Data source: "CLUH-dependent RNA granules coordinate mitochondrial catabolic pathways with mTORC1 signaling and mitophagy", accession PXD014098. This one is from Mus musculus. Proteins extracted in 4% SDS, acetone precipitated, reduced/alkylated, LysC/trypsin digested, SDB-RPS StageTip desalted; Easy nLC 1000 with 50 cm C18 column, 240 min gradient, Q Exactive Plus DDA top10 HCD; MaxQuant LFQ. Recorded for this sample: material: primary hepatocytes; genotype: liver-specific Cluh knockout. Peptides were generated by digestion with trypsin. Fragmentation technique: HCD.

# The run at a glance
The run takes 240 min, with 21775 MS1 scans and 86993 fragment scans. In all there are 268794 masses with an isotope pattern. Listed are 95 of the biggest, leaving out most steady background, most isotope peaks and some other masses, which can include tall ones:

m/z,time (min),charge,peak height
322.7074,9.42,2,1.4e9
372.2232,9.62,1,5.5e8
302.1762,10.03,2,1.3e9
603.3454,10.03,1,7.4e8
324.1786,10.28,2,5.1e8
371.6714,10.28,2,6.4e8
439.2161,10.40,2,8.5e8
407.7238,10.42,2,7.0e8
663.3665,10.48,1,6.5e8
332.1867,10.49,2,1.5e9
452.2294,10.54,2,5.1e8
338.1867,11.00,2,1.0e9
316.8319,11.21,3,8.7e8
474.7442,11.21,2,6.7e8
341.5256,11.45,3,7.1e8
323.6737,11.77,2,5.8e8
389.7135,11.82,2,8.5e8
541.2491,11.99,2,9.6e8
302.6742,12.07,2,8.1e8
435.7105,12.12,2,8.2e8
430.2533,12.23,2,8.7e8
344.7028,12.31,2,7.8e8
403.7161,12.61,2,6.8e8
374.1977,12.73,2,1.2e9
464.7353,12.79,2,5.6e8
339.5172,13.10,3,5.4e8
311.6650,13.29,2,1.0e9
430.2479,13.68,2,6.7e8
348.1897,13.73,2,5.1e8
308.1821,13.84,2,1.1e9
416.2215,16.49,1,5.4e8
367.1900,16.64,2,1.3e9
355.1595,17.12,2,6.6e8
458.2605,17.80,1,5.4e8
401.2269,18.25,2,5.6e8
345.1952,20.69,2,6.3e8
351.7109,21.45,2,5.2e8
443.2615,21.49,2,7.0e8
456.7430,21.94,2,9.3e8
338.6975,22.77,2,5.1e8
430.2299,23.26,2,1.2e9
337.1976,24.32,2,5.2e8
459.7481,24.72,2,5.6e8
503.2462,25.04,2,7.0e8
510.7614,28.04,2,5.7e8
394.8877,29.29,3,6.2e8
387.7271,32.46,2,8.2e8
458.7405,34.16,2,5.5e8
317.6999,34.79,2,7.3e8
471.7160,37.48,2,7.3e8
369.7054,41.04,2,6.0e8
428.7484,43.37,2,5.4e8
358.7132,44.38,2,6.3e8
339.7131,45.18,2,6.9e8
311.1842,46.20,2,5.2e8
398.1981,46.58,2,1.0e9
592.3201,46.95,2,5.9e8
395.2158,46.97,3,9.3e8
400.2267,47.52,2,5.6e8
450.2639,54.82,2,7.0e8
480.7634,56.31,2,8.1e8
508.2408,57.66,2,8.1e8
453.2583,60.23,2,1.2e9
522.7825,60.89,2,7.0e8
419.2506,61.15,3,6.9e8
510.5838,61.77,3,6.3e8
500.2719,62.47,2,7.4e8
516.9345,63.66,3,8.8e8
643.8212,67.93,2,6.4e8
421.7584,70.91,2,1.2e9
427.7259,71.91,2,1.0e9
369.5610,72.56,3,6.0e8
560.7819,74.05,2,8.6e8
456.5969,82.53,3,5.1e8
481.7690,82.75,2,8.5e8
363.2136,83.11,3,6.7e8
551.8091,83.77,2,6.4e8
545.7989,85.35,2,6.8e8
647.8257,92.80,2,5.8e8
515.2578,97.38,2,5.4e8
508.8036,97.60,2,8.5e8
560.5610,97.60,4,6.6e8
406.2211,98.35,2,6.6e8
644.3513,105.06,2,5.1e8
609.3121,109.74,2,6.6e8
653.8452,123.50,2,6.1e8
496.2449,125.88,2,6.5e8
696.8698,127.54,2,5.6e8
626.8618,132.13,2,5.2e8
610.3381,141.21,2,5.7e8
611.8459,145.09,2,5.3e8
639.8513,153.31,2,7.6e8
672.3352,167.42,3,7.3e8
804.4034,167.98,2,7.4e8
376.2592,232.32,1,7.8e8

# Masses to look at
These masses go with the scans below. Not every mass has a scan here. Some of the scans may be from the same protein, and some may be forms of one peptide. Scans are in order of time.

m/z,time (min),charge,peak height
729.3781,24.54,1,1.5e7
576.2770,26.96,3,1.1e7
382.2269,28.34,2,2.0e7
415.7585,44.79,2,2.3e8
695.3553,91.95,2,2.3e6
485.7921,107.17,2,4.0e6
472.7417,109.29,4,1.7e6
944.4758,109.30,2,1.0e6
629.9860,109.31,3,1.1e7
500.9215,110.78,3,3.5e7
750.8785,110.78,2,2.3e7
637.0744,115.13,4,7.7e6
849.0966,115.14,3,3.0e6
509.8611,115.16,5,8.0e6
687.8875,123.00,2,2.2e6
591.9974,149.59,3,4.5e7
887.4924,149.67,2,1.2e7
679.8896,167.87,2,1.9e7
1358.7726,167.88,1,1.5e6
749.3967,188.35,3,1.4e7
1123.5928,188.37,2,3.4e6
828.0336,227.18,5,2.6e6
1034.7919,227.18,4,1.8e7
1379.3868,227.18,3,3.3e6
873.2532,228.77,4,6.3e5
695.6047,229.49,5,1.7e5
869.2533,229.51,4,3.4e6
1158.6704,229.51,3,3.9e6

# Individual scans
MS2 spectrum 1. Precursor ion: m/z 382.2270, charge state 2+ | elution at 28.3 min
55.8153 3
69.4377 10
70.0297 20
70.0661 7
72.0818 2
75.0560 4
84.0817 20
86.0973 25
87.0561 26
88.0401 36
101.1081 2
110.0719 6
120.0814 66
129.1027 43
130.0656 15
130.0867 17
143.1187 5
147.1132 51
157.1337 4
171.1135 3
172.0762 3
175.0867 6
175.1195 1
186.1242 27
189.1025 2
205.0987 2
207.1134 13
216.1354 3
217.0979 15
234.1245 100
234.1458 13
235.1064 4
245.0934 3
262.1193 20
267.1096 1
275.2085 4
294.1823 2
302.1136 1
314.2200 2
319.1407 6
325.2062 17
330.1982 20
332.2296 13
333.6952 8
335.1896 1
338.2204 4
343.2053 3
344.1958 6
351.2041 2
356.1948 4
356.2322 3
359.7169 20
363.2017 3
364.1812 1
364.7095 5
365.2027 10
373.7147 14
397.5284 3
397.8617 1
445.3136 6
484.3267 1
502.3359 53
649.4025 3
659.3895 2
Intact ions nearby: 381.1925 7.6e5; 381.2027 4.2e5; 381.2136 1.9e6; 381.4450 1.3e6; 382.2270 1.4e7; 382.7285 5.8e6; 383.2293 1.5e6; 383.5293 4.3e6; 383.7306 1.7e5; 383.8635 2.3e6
Peaks accounted for: 84.08 [immonium K-NH3], 86.10 [immonium L/I], 87.06 [a1], 101.11 [immonium K], 120.08 [immonium F], 129.10 [y1-H2O], 130.09 [y1-NH3], 143.12 [int. GL-CO], 147.11 [y1], 171.11 [int. GL], 186.12 [int. GK], 205.10 [int. FG], 234.12 [a2], 245.09 [b2-NH3], 262.12 [b2], 275.21 [y2], 302.11 [b3-NH3], 314.22 [y3-H2O], 319.14 [b3], 325.21 [y6^2], 332.23 [y3], 356.23 [int. GLGK], 373.71 [precursor-NH3^2], 445.31 [y4], 502.34 [y5], 649.40 [y6]
Likeliest peptide: NFGLGKK (0.99)
From: Cytochrome P450 2D10 (Cyp2d10, P24456) (or a close relative)

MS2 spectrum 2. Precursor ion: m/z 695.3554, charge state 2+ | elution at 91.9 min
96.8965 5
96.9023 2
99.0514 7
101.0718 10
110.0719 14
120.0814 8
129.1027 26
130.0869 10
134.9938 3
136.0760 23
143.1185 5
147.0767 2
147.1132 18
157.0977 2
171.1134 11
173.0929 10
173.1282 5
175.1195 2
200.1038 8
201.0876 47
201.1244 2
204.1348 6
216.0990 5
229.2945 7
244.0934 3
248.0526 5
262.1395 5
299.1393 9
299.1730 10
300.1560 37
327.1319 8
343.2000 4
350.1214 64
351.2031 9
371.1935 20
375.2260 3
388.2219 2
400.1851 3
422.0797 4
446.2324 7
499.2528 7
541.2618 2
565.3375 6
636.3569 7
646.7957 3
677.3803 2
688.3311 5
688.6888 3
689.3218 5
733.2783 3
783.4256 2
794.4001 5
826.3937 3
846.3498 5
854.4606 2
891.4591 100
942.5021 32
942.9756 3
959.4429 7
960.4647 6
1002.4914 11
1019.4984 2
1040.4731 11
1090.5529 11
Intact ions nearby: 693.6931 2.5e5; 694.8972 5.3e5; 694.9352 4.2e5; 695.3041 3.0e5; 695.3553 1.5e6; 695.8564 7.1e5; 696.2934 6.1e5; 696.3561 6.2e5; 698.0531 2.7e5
Peaks accounted for: 101.07 [immonium Q], 120.08 [immonium F], 129.10 [y1-H2O], 130.09 [y1-NH3], 143.12 [int. VA-CO], 147.11 [y1], 171.11 [int. VA], 173.09 [a2], 200.10 [int. AQ], 201.09 [b2], 204.13 [y2], 299.17 [int. VAQ], 300.16 [b3], 327.13 [int. PGGD], 343.20 [a4], 351.20 [y3], 371.19 [b4], 446.23 [y9^2], 499.25 [b5], 541.26 [int. PGGDTI], 565.34 [y5], 794.40 [y8], 891.46 [y9], 1002.49 [y10-NH3], 1090.55 [y11]
Likeliest peptide: AQ[+0.9840]VAQPGGDTIFGK (0.99)
From: Adenosine 5'-monophosphoramidase HINT1 (Hint1, P70349)

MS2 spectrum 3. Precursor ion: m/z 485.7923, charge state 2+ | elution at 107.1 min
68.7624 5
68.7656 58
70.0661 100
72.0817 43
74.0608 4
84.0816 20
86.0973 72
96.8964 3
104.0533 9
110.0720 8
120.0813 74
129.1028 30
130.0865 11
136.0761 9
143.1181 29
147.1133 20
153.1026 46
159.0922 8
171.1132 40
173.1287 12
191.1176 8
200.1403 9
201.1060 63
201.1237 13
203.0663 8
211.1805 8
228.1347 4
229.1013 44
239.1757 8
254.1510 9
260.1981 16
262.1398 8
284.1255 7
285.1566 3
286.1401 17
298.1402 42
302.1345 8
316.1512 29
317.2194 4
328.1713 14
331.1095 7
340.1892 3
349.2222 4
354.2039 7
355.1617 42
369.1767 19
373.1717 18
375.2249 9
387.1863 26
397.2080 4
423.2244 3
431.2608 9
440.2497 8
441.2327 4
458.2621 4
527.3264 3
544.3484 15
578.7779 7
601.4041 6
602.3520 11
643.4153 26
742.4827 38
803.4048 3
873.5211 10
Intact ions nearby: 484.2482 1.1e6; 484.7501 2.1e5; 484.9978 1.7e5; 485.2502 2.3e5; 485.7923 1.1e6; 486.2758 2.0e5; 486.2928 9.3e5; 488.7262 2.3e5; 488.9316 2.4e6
Peaks accounted for: 70.07 [immonium P], 72.08 [immonium V], 84.08 [immonium K-NH3], 86.10 [immonium L/I], 104.05 [immonium M], 129.10 [y1-H2O], 130.09 [y1-NH3], 143.12 [int. GL-CO], 147.11 [y1], 171.11 [int. GL], 200.14 [int. IN-CO], 201.11 [a2], 228.13 [int. IN], 229.10 [b2], 260.20 [y2], 285.16 [int. ING], 317.22 [y3], 328.17 [b3], 431.26 [y4], 527.33 [y5-NH3], 544.35 [y5], 643.42 [y6], 742.48 [y7], 873.52 [y8]
Likeliest peptide: PMVVINGLK (0.99)
From: Cytochrome P450 2D10 (Cyp2d10, P24456) (or a close relative)

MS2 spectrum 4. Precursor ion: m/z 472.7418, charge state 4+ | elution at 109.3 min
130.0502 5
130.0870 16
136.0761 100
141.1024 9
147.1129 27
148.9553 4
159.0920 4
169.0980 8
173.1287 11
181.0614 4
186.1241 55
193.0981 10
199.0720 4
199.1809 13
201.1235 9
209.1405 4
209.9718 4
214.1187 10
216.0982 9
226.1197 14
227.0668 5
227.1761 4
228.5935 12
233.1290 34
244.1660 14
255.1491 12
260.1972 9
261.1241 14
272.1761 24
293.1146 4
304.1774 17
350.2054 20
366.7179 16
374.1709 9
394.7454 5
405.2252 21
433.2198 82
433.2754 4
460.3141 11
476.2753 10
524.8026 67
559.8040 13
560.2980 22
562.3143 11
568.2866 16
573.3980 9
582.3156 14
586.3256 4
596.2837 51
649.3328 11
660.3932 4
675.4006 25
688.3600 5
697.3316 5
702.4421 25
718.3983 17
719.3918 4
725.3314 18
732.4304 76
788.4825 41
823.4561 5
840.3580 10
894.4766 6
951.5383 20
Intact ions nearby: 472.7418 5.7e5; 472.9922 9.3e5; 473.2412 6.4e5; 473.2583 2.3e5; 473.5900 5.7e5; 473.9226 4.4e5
Peaks accounted for: 130.09 [y1-NH3], 136.08 [immonium Y], 147.11 [y1], 199.18 [int. LI-CO], 227.18 [int. LI], 233.13 [int. PY-CO], 261.12 [int. PY], 293.11 [int. EY], 304.18 [b2], 350.21 [y8^3], 394.75 [y6^2], 405.23 [a3], 433.22 [b3], 476.28 [y7^2], 524.80 [y8^2], 562.31 [y4], 568.29 [a4], 582.32 [y9^2], 596.28 [b4], 675.40 [y5], 697.33 [a5], 725.33 [b5], 788.48 [y6], 840.36 [b6], 951.54 [y7]
Likeliest peptide: RFEYEDPYLIRMQK (0.99)
From: Cytochrome P450 2D10 (Cyp2d10, P24456)

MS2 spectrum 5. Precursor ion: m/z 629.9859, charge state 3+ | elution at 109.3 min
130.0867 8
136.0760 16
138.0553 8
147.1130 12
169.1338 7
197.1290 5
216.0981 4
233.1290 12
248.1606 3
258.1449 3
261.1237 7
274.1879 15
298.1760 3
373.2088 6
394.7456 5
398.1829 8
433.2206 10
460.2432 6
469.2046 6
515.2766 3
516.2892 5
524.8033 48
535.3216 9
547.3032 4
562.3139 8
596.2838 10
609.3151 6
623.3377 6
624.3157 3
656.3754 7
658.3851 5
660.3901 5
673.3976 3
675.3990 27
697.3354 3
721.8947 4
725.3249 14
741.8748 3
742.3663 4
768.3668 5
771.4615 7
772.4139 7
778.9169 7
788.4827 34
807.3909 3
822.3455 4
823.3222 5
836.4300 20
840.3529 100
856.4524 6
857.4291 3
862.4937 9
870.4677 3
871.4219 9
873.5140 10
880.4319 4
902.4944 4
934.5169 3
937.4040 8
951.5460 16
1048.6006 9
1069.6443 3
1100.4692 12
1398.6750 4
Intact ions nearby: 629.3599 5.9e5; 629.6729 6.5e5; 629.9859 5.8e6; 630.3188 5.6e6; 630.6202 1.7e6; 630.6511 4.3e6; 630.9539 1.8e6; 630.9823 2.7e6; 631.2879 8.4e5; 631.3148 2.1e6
Same neutral mass as scan 4, at another charge and at about the same time. Recurring here: scan 4's b6, y1, y4, y5, y6, y6^2, y7 and y8^2.
Peaks accounted for: 130.09 [y1-NH3], 136.08 [immonium Y], 147.11 [y1], 233.13 [int. PY-CO], 258.14 [y2-NH3], 261.12 [int. PY], 394.75 [y6^2], 433.22 [b3], 469.20 [b7^2], 516.29 [y8-NH3^2], 524.80 [y8^2], 562.31 [y4], 596.28 [b4], 624.32 [precursor-NH3^3], 675.40 [y5], 697.34 [a5], 725.32 [b5], 741.87 [b11^2], 771.46 [y6-NH3], 788.48 [y6], 807.39 [b12^2], 822.35 [b6-H2O], 823.32 [b6-NH3], 840.35 [b6], 871.42 [b13^2], 934.52 [y7-NH3], 937.40 [b7], 951.55 [y7], 1048.60 [y8], 1100.47 [b8]
Likeliest peptide: RFEYEDPYLIRMQK (0.99)
From: Cytochrome P450 2D10 (Cyp2d10, P24456)

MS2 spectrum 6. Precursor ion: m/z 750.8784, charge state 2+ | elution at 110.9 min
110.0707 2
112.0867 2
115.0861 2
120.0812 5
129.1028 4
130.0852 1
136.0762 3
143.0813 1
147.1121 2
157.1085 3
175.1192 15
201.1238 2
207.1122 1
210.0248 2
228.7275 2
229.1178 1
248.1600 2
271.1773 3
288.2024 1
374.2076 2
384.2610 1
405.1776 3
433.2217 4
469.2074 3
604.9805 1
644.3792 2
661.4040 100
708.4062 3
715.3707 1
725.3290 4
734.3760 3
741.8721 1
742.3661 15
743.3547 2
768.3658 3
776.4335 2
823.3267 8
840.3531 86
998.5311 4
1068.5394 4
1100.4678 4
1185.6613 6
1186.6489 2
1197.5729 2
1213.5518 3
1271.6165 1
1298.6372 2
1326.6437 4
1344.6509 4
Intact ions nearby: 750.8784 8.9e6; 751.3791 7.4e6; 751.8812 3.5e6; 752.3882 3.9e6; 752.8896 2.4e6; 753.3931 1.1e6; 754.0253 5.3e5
Compared with scan 5, the neutral mass is about 387.19 Da lighter. The peaks in common include that scan's b3, b5, b6, b7^2 and b8. Moved by the same mass: scan 5's y4 to 175.12 (y1 here), y5 to 288.20 (y2 here), y8 to 661.40 (y5 here).
Peaks accounted for: 112.09 [immonium R-NH3], 120.08 [immonium F], 136.08 [immonium Y], 157.11 [y1-H2O], 175.12 [y1], 271.18 [y2-NH3], 288.20 [y2], 374.21 [int. PYL], 384.26 [y3-NH3], 433.22 [b3], 469.21 [b7^2], 644.38 [y5-NH3], 661.40 [y5], 725.33 [b5], 741.87 [precursor-H2O^2], 742.37 [precursor-NH3^2], 776.43 [y6], 823.33 [b6-NH3], 840.35 [b6], 1068.54 [y8], 1100.47 [b8], 1197.57 [y9], 1213.55 [b9], 1298.64 [a10], 1326.64 [b10], 1344.65 [y10]
Likeliest peptide: RFEYEDPYLIR (0.99)
From: Cytochrome P450 2D10 (Cyp2d10, P24456) (or a close relative)

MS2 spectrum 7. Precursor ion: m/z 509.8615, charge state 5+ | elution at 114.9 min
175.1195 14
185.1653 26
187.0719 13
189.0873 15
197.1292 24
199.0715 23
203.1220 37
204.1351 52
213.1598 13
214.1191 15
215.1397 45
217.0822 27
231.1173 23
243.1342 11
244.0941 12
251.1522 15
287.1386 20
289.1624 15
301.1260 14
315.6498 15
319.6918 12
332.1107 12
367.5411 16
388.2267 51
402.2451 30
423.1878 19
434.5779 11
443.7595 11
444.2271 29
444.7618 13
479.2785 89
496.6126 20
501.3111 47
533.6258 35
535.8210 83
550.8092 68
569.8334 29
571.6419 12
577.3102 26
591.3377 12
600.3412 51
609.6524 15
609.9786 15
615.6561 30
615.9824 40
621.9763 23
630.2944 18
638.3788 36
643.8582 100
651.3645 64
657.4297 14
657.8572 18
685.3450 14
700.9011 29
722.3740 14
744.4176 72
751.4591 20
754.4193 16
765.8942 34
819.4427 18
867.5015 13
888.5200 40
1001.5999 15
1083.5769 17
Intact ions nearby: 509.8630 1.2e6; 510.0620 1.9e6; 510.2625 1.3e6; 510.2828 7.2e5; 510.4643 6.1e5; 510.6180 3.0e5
Peaks accounted for: 175.12 [y1], 203.12 [a2], 231.12 [b2], 244.09 [int. GAD], 289.16 [y3], 319.69 [y6^2], 402.25 [y4], 434.58 [y11^3], 444.23 [b4], 444.76 [y8^2], 496.61 [y13^3], 501.31 [y5], 569.83 [y10^2], 577.31 [y16^3], 615.66 [y17^3], 630.29 [b6], 638.38 [y6], 651.36 [y11^2], 700.90 [y12^2], 744.42 [y13^2], 751.46 [y7], 888.52 [y8], 1001.60 [y9]
Likeliest peptide: MVVNEGADGGQSVYHIHLHVLGGR (0.99)
From: Adenosine 5'-monophosphoramidase HINT1 (Hint1, P70349)

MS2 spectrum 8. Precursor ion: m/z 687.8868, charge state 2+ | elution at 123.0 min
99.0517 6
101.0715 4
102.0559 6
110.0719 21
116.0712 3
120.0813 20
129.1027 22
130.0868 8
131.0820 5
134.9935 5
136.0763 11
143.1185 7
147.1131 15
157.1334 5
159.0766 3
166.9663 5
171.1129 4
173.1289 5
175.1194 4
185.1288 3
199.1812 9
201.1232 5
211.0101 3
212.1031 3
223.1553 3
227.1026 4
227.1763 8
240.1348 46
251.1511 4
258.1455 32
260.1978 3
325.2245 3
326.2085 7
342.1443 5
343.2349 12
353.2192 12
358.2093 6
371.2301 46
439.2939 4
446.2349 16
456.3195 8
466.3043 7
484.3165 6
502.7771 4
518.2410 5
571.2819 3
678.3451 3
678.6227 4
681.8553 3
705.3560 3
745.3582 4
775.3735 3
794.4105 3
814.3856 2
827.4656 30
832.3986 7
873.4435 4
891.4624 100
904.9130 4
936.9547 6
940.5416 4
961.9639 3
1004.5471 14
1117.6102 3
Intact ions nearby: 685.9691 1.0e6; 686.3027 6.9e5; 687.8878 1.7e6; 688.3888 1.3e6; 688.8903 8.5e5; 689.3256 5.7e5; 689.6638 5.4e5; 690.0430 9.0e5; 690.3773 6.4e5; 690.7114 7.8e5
Peaks accounted for: 129.10 [y1-H2O], 130.09 [y1-NH3], 147.11 [y1], 173.13 [int. SI-CO], 199.18 [int. IL-CO], 201.12 [int. SI], 212.10 [int. PN], 227.18 [int. IL], 240.13 [b3-H2O], 258.15 [b3], 260.20 [y2], 343.23 [a4], 353.22 [b4-H2O], 371.23 [b4], 446.23 [y8^2], 456.32 [a5], 466.30 [b5-H2O], 484.32 [b5], 502.78 [y9^2], 794.41 [y7], 827.47 [y8-CH4SO], 891.46 [y8], 1004.55 [y9]
Likeliest peptide: GSILIPNM[+15.9949]SSVLK (0.99)
From: Cytochrome P450 2D10 (Cyp2d10, P24456)

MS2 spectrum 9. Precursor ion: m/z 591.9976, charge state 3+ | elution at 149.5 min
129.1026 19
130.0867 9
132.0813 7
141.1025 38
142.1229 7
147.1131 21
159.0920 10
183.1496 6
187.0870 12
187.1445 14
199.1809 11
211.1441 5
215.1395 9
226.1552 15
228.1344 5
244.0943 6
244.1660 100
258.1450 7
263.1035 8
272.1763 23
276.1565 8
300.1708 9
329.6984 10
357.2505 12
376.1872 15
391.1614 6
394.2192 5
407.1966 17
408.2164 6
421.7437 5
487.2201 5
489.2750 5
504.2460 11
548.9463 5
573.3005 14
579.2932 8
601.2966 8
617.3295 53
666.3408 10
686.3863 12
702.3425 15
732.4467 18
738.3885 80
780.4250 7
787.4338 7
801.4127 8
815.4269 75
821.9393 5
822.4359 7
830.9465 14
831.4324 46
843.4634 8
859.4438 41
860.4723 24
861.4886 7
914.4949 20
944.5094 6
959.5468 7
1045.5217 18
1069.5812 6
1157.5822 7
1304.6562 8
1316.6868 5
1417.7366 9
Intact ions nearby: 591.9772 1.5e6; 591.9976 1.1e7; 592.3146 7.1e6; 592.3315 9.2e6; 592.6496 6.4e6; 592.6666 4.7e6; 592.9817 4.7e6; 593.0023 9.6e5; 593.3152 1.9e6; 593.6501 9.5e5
Peaks accounted for: 129.10 [y1-H2O], 130.09 [y1-NH3], 147.11 [y1], 183.15 [int. IP-CO], 187.14 [a2], 211.14 [int. IP], 215.14 [b2], 226.16 [y2-H2O], 228.13 [int. VQ], 244.09 [int. QD], 244.17 [y2], 263.10 [int. DF], 357.25 [y3], 376.19 [int. DFL], 391.16 [int. QDF], 408.22 [b7^2], 421.74 [y7-H2O^2], 489.28 [int. DFLI], 504.25 [int. QDFL], 573.30 [b5], 579.29 [b10^2], 686.39 [b6], 780.43 [y13^2], 787.43 [a7], 815.43 [b7], 821.94 [y14-H2O^2], 822.44 [y14-NH3^2], 830.95 [y14^2], 843.46 [y7-NH3], 914.49 [b8], 1157.58 [b10], 1304.66 [b11], 1417.74 [b12]
Likeliest peptide: ITSRDIEVQDFLIPK (0.99)
From: Cytochrome P450 2D10 (Cyp2d10, P24456)

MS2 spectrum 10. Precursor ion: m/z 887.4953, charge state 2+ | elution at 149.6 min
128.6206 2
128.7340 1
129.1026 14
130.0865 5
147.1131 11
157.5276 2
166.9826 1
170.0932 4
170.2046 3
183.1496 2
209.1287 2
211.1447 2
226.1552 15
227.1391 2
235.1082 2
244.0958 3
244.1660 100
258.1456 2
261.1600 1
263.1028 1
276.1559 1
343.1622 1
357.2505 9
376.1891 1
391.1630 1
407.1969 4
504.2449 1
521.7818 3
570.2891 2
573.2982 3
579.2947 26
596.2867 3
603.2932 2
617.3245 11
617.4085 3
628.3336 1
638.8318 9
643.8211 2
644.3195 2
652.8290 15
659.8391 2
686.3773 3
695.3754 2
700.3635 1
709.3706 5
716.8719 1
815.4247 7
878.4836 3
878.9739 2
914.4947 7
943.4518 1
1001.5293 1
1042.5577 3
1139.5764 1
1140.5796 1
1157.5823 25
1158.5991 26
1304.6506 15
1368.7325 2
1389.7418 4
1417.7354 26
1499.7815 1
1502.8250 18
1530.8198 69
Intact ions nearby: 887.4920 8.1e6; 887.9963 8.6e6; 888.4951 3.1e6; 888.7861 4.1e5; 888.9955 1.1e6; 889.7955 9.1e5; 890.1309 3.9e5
Same neutral mass as scan 9, in a different charge state and at about the same time. Shared peaks include scan 9's b8, b10, b10^2, b11, b12, y1, y2 and y3.
Peaks accounted for: 129.10 [y1-H2O], 130.09 [y1-NH3], 147.11 [y1], 183.15 [int. IP-CO], 211.14 [int. IP], 226.16 [y2-H2O], 227.14 [y2-NH3], 235.11 [int. DF-CO], 244.10 [int. QD], 244.17 [y2], 261.16 [int. FL], 263.10 [int. DF], 343.16 [int. VQD], 357.25 [y3], 376.19 [int. DFL], 391.16 [int. QDF], 504.24 [int. QDFL], 521.78 [b9^2], 570.29 [b10-H2O^2], 573.30 [b5], 579.29 [b10^2], 617.41 [y5], 643.82 [b11-H2O^2], 644.32 [b11-NH3^2], 652.83 [b11^2], 700.36 [b12-H2O^2], 709.37 [b12^2], 815.42 [b7], 878.48 [precursor-H2O^2], 878.97 [precursor-NH3^2], 914.49 [b8], 1042.56 [b9], 1139.58 [b10-H2O], 1140.58 [b10-H2O 13C], 1157.58 [b10], 1304.65 [b11], 1389.74 [a12], 1417.74 [b12], 1502.83 [a13], 1530.82 [b13]
Likeliest peptide: ITSRDIEVQDFLIPK (0.99)
From: Cytochrome P450 2D10 (Cyp2d10, P24456)

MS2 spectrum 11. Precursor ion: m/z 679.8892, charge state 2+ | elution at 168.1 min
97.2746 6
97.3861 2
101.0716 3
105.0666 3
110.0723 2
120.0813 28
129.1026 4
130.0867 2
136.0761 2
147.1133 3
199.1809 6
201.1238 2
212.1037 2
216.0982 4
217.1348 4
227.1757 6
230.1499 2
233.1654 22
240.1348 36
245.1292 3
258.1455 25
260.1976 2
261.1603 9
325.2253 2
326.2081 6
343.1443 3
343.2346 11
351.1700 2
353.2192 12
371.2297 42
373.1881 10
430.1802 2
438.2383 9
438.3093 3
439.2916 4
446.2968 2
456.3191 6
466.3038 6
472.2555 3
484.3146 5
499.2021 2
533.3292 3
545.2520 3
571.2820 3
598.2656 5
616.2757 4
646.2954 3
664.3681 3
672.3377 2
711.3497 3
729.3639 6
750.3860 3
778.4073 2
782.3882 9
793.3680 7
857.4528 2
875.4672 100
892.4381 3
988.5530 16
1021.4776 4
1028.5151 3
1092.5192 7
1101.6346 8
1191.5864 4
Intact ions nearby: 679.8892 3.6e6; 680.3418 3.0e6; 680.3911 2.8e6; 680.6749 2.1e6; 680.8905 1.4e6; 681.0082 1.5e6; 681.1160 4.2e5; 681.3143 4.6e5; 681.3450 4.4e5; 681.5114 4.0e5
Against scan 8, the neutral mass is about 16.00 Da lighter. The peaks in common include scan 8's b3, b4, b5, y1 and y2. Moved by the same mass, divided by the ion's charge: that scan's y7 to 778.41, y8 to 875.47, y8^2 to 438.24, y9 to 988.55.
Peaks accounted for: 129.10 [y1-H2O], 130.09 [y1-NH3], 147.11 [y1], 199.18 [int. IL-CO], 201.12 [int. SI], 212.10 [int. PN], 227.18 [int. IL], 230.15 [a3], 240.13 [b3-H2O], 258.15 [b3], 260.20 [y2], 343.14 [int. PNM], 343.23 [a4], 353.22 [b4-H2O], 371.23 [b4], 438.24 [y8^2], 446.30 [y4], 456.32 [a5], 466.30 [b5-H2O], 484.31 [b5], 533.33 [y5], 616.28 [int. PNMSSV], 664.37 [y6], 778.41 [y7], 857.45 [y8-H2O], 875.47 [y8], 988.55 [y9], 1101.63 [y10]
Likeliest peptide: GSILIPNMSSVLK (0.99)
From: Cytochrome P450 2D10 (Cyp2d10, P24456)
Likely interfering peptide: FLSQPFQVAEVFTGHM[+15.9949]GK (3+), giving 261.16 [b2], 351.17 [y3], 545.25 [y5], 646.30 [y6], 793.37 [y7], 892.44 [y8], 1021.48 [y9], 1092.52 [y10], 1191.59 [y11]

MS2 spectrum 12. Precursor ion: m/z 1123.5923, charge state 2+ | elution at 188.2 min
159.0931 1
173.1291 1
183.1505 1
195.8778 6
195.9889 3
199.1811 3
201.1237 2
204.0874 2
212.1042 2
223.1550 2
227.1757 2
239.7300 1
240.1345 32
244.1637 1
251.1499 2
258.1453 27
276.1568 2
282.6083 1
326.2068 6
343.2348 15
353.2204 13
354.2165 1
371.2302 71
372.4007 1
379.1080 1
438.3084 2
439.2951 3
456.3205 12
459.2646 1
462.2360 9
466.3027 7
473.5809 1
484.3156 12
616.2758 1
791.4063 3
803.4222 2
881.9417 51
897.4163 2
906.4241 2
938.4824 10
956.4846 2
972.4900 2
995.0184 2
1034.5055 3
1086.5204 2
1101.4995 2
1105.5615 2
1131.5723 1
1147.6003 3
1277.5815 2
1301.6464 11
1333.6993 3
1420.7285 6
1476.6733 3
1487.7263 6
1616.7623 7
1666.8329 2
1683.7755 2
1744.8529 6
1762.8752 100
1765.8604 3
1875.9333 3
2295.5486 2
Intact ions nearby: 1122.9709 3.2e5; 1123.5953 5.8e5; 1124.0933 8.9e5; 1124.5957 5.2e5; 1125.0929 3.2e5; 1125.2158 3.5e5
Relative to scan 11, this peptide measures about 887.41 Da heavier. Recurring here: that scan's b3, b4 and b5. Shifted by that mass: that scan's y1 to 1034.51 (y8 here), y2 to 1147.60 (y9 here), y4 to 1333.70 (y11 here), y5 to 1420.73 (y12 here), y8 to 1762.88 (y15 here).
Peaks accounted for: 159.09 [immonium W], 173.13 [int. SI-CO], 199.18 [int. IL-CO], 201.12 [int. SI], 212.10 [int. PN], 227.18 [int. IL], 240.13 [b3-H2O], 258.15 [b3], 276.16 [y2], 343.23 [a4], 353.22 [b4-H2O], 371.23 [b4], 456.32 [a5], 462.24 [y3], 466.30 [b5-H2O], 484.32 [b5], 616.28 [int. PNMSSV], 791.41 [y6], 881.94 [y15^2], 906.42 [y7], 938.48 [y16^2], 995.02 [y17^2], 1034.51 [y8], 1147.60 [y9], 1333.70 [y11], 1420.73 [y12], 1744.85 [y15-H2O], 1762.88 [y15], 1875.93 [y16]
Likeliest peptide: GSILIPNMSSVLKDETVWEK (0.99)
From: Cytochrome P450 2D10 (Cyp2d10, P24456)

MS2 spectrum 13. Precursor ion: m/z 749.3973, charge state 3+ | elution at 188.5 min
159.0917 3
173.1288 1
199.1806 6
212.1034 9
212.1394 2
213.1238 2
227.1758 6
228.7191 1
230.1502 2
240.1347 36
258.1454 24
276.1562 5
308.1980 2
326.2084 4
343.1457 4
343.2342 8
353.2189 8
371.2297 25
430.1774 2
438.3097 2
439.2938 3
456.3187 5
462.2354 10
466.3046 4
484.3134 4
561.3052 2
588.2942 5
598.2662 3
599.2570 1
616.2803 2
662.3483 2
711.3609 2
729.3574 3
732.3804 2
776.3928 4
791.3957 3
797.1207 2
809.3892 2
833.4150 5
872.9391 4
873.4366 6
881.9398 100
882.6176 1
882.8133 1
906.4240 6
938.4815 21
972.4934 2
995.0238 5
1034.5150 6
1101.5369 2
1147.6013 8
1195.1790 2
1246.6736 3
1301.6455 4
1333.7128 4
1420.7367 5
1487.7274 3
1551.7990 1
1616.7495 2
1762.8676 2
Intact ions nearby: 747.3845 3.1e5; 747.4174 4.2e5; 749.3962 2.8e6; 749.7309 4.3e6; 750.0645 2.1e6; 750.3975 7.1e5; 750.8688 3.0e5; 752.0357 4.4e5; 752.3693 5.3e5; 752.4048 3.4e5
Same neutral mass as scan 12, in a different charge state and at about the same time. Recurring here: scan 12's y8, y9, y11, y12, y15, y15^2, y16^2 and y17^2.
Peaks accounted for: 159.09 [immonium W], 199.18 [int. IL-CO], 212.10 [int. PN], 227.18 [int. IL], 230.15 [a3], 240.13 [b3-H2O], 258.15 [b3], 276.16 [y2], 343.15 [int. PNM], 343.23 [a4], 353.22 [b4-H2O], 371.23 [b4], 430.18 [int. PNMS], 456.32 [a5], 462.24 [y3], 466.30 [b5-H2O], 484.31 [b5], 561.31 [y4], 616.28 [int. PNMSSV], 662.35 [y5], 776.39 [y13^2], 791.40 [y6], 833.42 [y14^2], 872.94 [y15-H2O^2], 873.44 [y15-H2O^2 13C], 881.94 [y15^2], 906.42 [y7], 938.48 [y16^2], 995.02 [y17^2], 1034.52 [y8], 1147.60 [y9], 1246.67 [y10], 1333.71 [y11], 1420.74 [y12], 1762.87 [y15]
Likeliest peptide: GSILIPNMSSVLKDETVWEK (0.99)
From: Cytochrome P450 2D10 (Cyp2d10, P24456)

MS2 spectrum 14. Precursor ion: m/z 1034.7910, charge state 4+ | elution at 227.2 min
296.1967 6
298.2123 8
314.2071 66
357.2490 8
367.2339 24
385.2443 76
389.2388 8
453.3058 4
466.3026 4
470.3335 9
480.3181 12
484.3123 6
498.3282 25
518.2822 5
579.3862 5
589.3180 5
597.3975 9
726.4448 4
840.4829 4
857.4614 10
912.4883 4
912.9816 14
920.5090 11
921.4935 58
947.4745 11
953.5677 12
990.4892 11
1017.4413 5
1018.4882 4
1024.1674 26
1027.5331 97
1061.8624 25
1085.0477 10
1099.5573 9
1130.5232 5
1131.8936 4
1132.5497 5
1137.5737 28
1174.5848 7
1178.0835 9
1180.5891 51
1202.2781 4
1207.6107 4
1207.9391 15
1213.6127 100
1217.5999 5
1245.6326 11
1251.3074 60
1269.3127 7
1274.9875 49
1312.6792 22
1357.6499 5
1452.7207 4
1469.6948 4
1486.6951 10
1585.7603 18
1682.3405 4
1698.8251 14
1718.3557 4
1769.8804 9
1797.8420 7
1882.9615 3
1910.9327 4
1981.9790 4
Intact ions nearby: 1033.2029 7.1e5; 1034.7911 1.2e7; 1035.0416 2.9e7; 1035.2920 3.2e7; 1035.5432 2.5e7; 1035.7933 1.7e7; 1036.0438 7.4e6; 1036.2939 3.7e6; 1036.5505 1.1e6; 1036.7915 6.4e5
Peaks accounted for: 296.20 [b3-H2O], 298.21 [int. LLA], 314.21 [b3], 357.25 [a4], 367.23 [b4-H2O], 385.24 [b4], 389.24 [y3], 470.33 [a5], 480.32 [b5-H2O], 498.33 [b5], 518.28 [y4], 579.39 [b6-H2O], 589.32 [y5], 597.40 [b6], 726.44 [b7], 840.48 [b8], 857.46 [y15^2], 912.49 [y16-H2O^2], 912.98 [y16-NH3^2], 920.51 [y8], 921.49 [y16^2], 947.47 [y24^3], 953.57 [b9], 990.49 [y25^3], 1024.17 [y26^3], 1027.53 [y18^2], 1061.86 [y27^3], 1085.05 [y19^2], 1099.56 [y28^3], 1137.57 [y29^3], 1178.08 [y20^2], 1180.59 [y30^3], 1213.61 [y31^3], 1251.31 [y32^3], 1274.99 [y33^3], 1312.68 [y34^3]
Likeliest peptide: SLLAIVENLLTENRNTWDPDQPPRNLTDAFLAEIEK (0.99)
From: Cytochrome P450 2D10 (Cyp2d10, P24456)

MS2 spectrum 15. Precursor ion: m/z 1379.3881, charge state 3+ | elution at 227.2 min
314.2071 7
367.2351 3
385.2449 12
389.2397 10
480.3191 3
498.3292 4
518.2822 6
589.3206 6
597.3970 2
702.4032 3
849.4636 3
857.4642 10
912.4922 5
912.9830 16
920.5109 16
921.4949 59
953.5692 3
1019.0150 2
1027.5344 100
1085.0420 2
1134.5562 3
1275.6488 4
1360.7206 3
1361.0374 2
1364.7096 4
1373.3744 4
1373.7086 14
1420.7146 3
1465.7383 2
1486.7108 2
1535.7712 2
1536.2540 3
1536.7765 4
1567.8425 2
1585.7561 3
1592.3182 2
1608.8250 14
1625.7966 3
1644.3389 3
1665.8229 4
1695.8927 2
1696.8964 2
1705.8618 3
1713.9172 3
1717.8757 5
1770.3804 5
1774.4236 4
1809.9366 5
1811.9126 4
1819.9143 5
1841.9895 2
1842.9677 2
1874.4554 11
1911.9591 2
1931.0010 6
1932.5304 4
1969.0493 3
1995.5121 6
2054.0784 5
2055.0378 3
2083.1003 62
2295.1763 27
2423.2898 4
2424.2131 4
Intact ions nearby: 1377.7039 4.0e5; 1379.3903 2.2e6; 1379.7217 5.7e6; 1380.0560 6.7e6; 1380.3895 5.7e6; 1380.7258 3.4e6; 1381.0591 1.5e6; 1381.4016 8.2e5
The same neutral mass as scan 14, at another charge and at about the same time. Shared peaks include scan 14's y3, y4, y5, y8, y15^2, y16^2, y18^2 and y19^2.
Peaks accounted for: 314.21 [b3], 367.24 [b4-H2O], 385.24 [b4], 389.24 [y3], 480.32 [b5-H2O], 498.33 [b5], 518.28 [y4], 589.32 [y5], 597.40 [b6], 702.40 [y6], 849.46 [y7], 857.46 [y15^2], 912.49 [y16-H2O^2], 912.98 [y16-NH3^2], 920.51 [y8], 921.49 [y16^2], 953.57 [b9], 1019.02 [y18-NH3^2], 1027.53 [y18^2], 1085.04 [y19^2], 1373.37 [precursor-H2O^3], 1373.71 [precursor-NH3^3], 1420.71 [y24^2], 1535.77 [y26^2], 1608.83 [b28^2], 1644.34 [b29^2], 1695.89 [y15-H2O], 1696.90 [y15-NH3], 1705.86 [y29^2], 1713.92 [y15], 1717.88 [b30^2], 1770.38 [y30^2], 1774.42 [b31^2], 1809.94 [b32^2], 1819.91 [y31^2], 1841.99 [y16], 1874.46 [b33^2], 1911.96 [y33^2], 1931.00 [b34^2], 1995.51 [b35^2], 2054.08 [y18], 2083.10 [b18], 2295.18 [b20]
Likeliest peptide: SLLAIVENLLTENRNTWDPDQPPRNLTDAFLAEIEK (0.99)
From: Cytochrome P450 2D10 (Cyp2d10, P24456)

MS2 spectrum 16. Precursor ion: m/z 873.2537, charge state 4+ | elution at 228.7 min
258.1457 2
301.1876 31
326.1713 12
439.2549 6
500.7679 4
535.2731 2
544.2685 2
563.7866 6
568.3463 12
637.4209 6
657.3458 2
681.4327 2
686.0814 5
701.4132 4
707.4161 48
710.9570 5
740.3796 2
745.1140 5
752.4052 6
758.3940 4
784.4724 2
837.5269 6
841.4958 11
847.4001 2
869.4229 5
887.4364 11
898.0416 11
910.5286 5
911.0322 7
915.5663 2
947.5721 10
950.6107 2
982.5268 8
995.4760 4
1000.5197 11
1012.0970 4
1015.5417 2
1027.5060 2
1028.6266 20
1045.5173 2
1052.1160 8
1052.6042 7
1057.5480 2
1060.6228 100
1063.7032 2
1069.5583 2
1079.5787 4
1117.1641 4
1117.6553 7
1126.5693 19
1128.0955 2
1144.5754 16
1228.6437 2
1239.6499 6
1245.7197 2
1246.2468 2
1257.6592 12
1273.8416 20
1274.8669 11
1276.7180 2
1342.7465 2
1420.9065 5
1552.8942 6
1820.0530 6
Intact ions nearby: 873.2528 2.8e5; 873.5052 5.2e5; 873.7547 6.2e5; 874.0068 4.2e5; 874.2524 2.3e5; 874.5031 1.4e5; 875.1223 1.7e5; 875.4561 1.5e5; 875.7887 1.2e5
Peaks accounted for: 258.15 [int. ISG], 301.19 [y3], 326.17 [int. PEV], 439.25 [int. IPEV], 544.27 [b5], 568.35 [y6], 637.42 [y12^2], 657.35 [b6], 681.43 [y7], 707.42 [y19^3], 710.96 [y13^2], 740.38 [b7-H2O], 745.11 [y20^3], 758.39 [b7], 784.47 [y14^2], 837.53 [y8], 841.50 [y15^2], 869.42 [b8-H2O], 887.44 [b8], 898.04 [y16^2], 947.57 [y17^2], 950.61 [y9], 1000.52 [b9], 1012.10 [y18^2], 1028.63 [y19-CH4SO^2], 1052.12 [y19-NH3^2], 1060.62 [y19^2], 1063.70 [y10], 1117.16 [y20^2], 1126.57 [b11-H2O], 1144.58 [b11], 1239.65 [b12-H2O], 1245.72 [y23^2], 1257.66 [b12], 1273.84 [y12], 1420.91 [y13]
Likeliest peptide: VLEDSLTEISGLIPEVLNM[+15.9949]FPILLRIPGLPGK (0.90)
From: Cytochrome P450 2D10 (Cyp2d10, P24456)

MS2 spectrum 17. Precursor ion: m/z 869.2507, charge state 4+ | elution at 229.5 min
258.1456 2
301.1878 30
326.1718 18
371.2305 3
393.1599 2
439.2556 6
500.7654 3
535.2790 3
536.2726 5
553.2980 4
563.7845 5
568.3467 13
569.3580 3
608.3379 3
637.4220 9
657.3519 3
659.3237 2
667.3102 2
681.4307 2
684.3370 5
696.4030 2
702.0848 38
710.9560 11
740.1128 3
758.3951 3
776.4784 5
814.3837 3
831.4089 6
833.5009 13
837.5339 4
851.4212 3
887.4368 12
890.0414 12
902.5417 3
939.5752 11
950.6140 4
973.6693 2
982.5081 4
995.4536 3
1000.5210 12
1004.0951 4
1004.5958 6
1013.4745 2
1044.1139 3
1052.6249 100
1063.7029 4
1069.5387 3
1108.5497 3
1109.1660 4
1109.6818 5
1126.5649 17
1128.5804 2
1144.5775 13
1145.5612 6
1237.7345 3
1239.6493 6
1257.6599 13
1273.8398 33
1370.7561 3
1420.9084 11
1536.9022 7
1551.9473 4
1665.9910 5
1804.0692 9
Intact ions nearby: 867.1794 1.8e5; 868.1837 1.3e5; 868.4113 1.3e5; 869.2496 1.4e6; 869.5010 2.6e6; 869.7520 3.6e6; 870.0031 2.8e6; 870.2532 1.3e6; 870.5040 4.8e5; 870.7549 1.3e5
Compared with scan 16, the neutral mass is about 16.01 Da lighter. The peaks in common include scan 16's y7, y8, y9, y10, y12, y12^2, y13 and y13^2. Moved by the same mass, divided by the ion's charge: scan 16's y14^2 to 776.48, y15^2 to 833.50, y16^2 to 890.04, y17^2 to 939.58, y18^2 to 1004.10.
Peaks accounted for: 258.15 [int. ISG], 301.19 [y3], 326.17 [int. PEV], 371.23 [int. ISGL], 393.16 [int. NMF], 439.26 [int. IPEV], 553.30 [int. PEVLN], 568.35 [y6], 637.42 [y12^2], 657.35 [b6], 681.43 [y7], 684.34 [int. PEVLNM], 702.08 [y19^3], 710.96 [y13^2], 758.40 [b7], 776.48 [y14^2], 833.50 [y15^2], 837.53 [y8], 887.44 [b8], 890.04 [y16^2], 939.58 [y17^2], 950.61 [y9], 982.51 [b9-H2O], 1000.52 [b9], 1004.10 [y18^2], 1004.60 [y18^2 13C], 1044.11 [y19-NH3^2], 1052.62 [y19^2], 1063.70 [y10], 1069.54 [b10-H2O], 1109.17 [y20^2], 1126.56 [b11-H2O], 1144.58 [b11], 1237.73 [y23^2], 1239.65 [b12-H2O], 1257.66 [b12], 1273.84 [y12], 1370.76 [b13], 1420.91 [y13], 1551.95 [y14], 1665.99 [y15]
Likeliest peptide: VLEDSLTEISGLIPEVLNMFPILLRIPGLPGK (0.99)
From: Cytochrome P450 2D10 (Cyp2d10, P24456)

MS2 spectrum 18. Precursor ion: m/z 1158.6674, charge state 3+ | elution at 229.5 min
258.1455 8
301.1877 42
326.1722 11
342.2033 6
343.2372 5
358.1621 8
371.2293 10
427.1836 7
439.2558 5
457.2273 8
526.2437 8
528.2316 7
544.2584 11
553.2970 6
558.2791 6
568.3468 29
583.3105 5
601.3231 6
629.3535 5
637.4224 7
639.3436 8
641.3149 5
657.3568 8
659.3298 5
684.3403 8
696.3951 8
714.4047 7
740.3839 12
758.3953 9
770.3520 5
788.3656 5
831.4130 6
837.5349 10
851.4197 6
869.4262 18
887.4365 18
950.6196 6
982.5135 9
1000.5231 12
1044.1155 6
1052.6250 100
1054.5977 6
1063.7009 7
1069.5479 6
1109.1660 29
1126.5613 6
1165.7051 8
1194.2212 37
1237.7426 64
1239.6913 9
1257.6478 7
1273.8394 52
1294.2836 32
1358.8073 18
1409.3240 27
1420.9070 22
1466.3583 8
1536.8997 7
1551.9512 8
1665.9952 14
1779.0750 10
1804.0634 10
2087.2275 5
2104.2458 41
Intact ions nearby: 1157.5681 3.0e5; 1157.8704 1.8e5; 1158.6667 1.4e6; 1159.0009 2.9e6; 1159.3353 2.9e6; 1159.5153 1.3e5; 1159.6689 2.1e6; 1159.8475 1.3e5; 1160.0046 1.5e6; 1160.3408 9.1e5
Same neutral mass as scan 17, at another charge and at about the same time. Shared peaks include that scan's y12, y12^2, y13, y14, y15, y19^2, y20^2 and y23^2.
Peaks accounted for: 258.15 [int. ISG], 301.19 [y3], 326.17 [int. PEV], 342.20 [b3], 358.16 [int. LED], 371.23 [int. ISGL], 439.26 [int. IPEV], 457.23 [b4], 544.26 [b5], 553.30 [int. PEVLN], 568.35 [y6], 637.42 [y12^2], 684.34 [int. PEVLNM], 740.38 [b7-H2O], 758.40 [b7], 837.53 [y8], 869.43 [b8-H2O], 887.44 [b8], 950.62 [y9], 982.51 [b9-H2O], 1000.52 [b9], 1044.12 [y19-NH3^2], 1052.63 [y19^2], 1063.70 [y10], 1069.55 [b10-H2O], 1109.17 [y20^2], 1126.56 [b11-H2O], 1165.71 [y21^2], 1194.22 [y22^2], 1237.74 [y23^2], 1273.84 [y12], 1294.28 [y24^2], 1358.81 [y25^2], 1409.32 [y26^2], 1420.91 [y13], 1551.95 [y14], 1666.00 [y15], 1779.08 [y16], 2087.23 [y19-NH3], 2104.25 [y19]
Likeliest peptide: VLEDSLTEISGLIPEVLNMFPILLRIPGLPGK (0.99)
From: Cytochrome P450 2D10 (Cyp2d10, P24456)

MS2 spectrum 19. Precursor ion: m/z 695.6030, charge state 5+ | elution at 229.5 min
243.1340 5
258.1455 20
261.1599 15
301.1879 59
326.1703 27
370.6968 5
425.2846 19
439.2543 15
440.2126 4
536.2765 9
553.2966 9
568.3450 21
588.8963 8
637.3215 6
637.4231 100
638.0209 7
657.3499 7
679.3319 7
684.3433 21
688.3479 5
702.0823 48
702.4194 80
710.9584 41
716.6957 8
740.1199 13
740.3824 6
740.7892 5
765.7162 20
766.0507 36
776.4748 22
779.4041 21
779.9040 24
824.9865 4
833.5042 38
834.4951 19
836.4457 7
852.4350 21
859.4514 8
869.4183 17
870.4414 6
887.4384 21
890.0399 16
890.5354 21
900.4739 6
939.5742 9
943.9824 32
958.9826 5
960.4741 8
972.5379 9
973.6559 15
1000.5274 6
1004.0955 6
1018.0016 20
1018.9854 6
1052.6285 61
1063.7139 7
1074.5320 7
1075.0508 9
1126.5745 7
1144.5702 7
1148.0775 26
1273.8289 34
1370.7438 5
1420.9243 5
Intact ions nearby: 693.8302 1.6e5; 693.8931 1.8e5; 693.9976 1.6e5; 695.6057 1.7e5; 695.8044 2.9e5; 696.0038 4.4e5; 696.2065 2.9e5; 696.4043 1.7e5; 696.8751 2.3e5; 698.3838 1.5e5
The same neutral mass as scan 18, at another charge and at about the same time. Recurring here: that scan's b9, y3, y6, y10, y12, y12^2, y13 and y19^2.
Peaks accounted for: 243.13 [int. LE], 258.15 [int. ISG], 301.19 [y3], 326.17 [int. PEV], 425.28 [y12^3], 439.25 [int. IPEV], 553.30 [int. PEVLN], 568.35 [y6], 588.90 [y11^2], 637.42 [y12^2], 657.35 [b6], 684.34 [int. PEVLNM], 702.08 [y19^3], 702.42 [y19^3 13C], 710.96 [y13^2], 740.38 [b7-H2O], 776.47 [y14^2], 824.99 [y15-NH3^2], 833.50 [y15^2], 869.42 [b8-H2O], 887.44 [b8], 890.04 [y16^2], 890.54 [y16^2 13C], 939.57 [y17^2], 1000.53 [b9], 1004.10 [y18^2], 1052.63 [y19^2], 1063.71 [y10], 1126.57 [b11-H2O], 1144.57 [b11], 1273.83 [y12], 1370.74 [b13], 1420.92 [y13]
Likeliest peptide: VLEDSLTEISGLIPEVLNMFPILLRIPGLPGK (0.99)
From: Cytochrome P450 2D10 (Cyp2d10, P24456)

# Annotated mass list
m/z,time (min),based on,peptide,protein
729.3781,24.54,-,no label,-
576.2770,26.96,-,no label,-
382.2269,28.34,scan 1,NFGLGKK,Cyp2d10 (or a close relative)
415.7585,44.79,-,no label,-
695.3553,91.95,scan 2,AQ[+0.9840]VAQPGGDTIFGK,Hint1
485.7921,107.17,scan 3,PMVVINGLK,Cyp2d10 (or a close relative)
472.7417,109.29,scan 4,RFEYEDPYLIRMQK,Cyp2d10
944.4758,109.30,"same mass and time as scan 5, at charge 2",RFEYEDPYLIRMQK,Cyp2d10
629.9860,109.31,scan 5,RFEYEDPYLIRMQK,Cyp2d10
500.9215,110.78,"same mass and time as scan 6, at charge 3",RFEYEDPYLIR,Cyp2d10 (or a close relative)
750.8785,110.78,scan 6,RFEYEDPYLIR,Cyp2d10 (or a close relative)
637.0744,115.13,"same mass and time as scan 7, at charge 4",MVVNEGADGGQSVYHIHLHVLGGR,Hint1
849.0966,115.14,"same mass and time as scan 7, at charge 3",MVVNEGADGGQSVYHIHLHVLGGR,Hint1
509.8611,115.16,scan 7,MVVNEGADGGQSVYHIHLHVLGGR,Hint1
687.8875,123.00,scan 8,GSILIPNM[+15.9949]SSVLK,Cyp2d10
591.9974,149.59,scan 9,ITSRDIEVQDFLIPK,Cyp2d10
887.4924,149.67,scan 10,ITSRDIEVQDFLIPK,Cyp2d10
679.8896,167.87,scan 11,GSILIPNMSSVLK,Cyp2d10
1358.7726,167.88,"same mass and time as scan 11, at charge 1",GSILIPNMSSVLK,Cyp2d10
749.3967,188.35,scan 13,GSILIPNMSSVLKDETVWEK,Cyp2d10
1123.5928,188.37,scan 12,GSILIPNMSSVLKDETVWEK,Cyp2d10
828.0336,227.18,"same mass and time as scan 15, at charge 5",SLLAIVENLLTENRNTWDPDQPPRNLTDAFLAEIEK,Cyp2d10
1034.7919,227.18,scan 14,SLLAIVENLLTENRNTWDPDQPPRNLTDAFLAEIEK,Cyp2d10
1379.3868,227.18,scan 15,SLLAIVENLLTENRNTWDPDQPPRNLTDAFLAEIEK,Cyp2d10
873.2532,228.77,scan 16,VLEDSLTEISGLIPEVLNM[+15.9949]FPILLRIPGLPGK,Cyp2d10
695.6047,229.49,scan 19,VLEDSLTEISGLIPEVLNMFPILLRIPGLPGK,Cyp2d10
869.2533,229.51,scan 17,VLEDSLTEISGLIPEVLNMFPILLRIPGLPGK,Cyp2d10
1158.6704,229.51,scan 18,VLEDSLTEISGLIPEVLNMFPILLRIPGLPGK,Cyp2d10

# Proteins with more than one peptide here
- Scans 1, 3, 4, 5, 6, 8, 9, 10, 11, 12, 13, 14, 15, 16, 17, 18 and 19: 9 peptides of Cytochrome P450 2D10 (Cyp2d10, P24456). These scans cover residues 80-88, 144-150, 197-242, 249-284 and 380-414 of its 504 residues. 3 of the peptides could also come from a close relative.
- Scans 2 and 7: 2 peptides of Adenosine 5'-monophosphoramidase HINT1 (Hint1, P70349). These scans cover residues 8-21 and 96-119 of its 126 residues.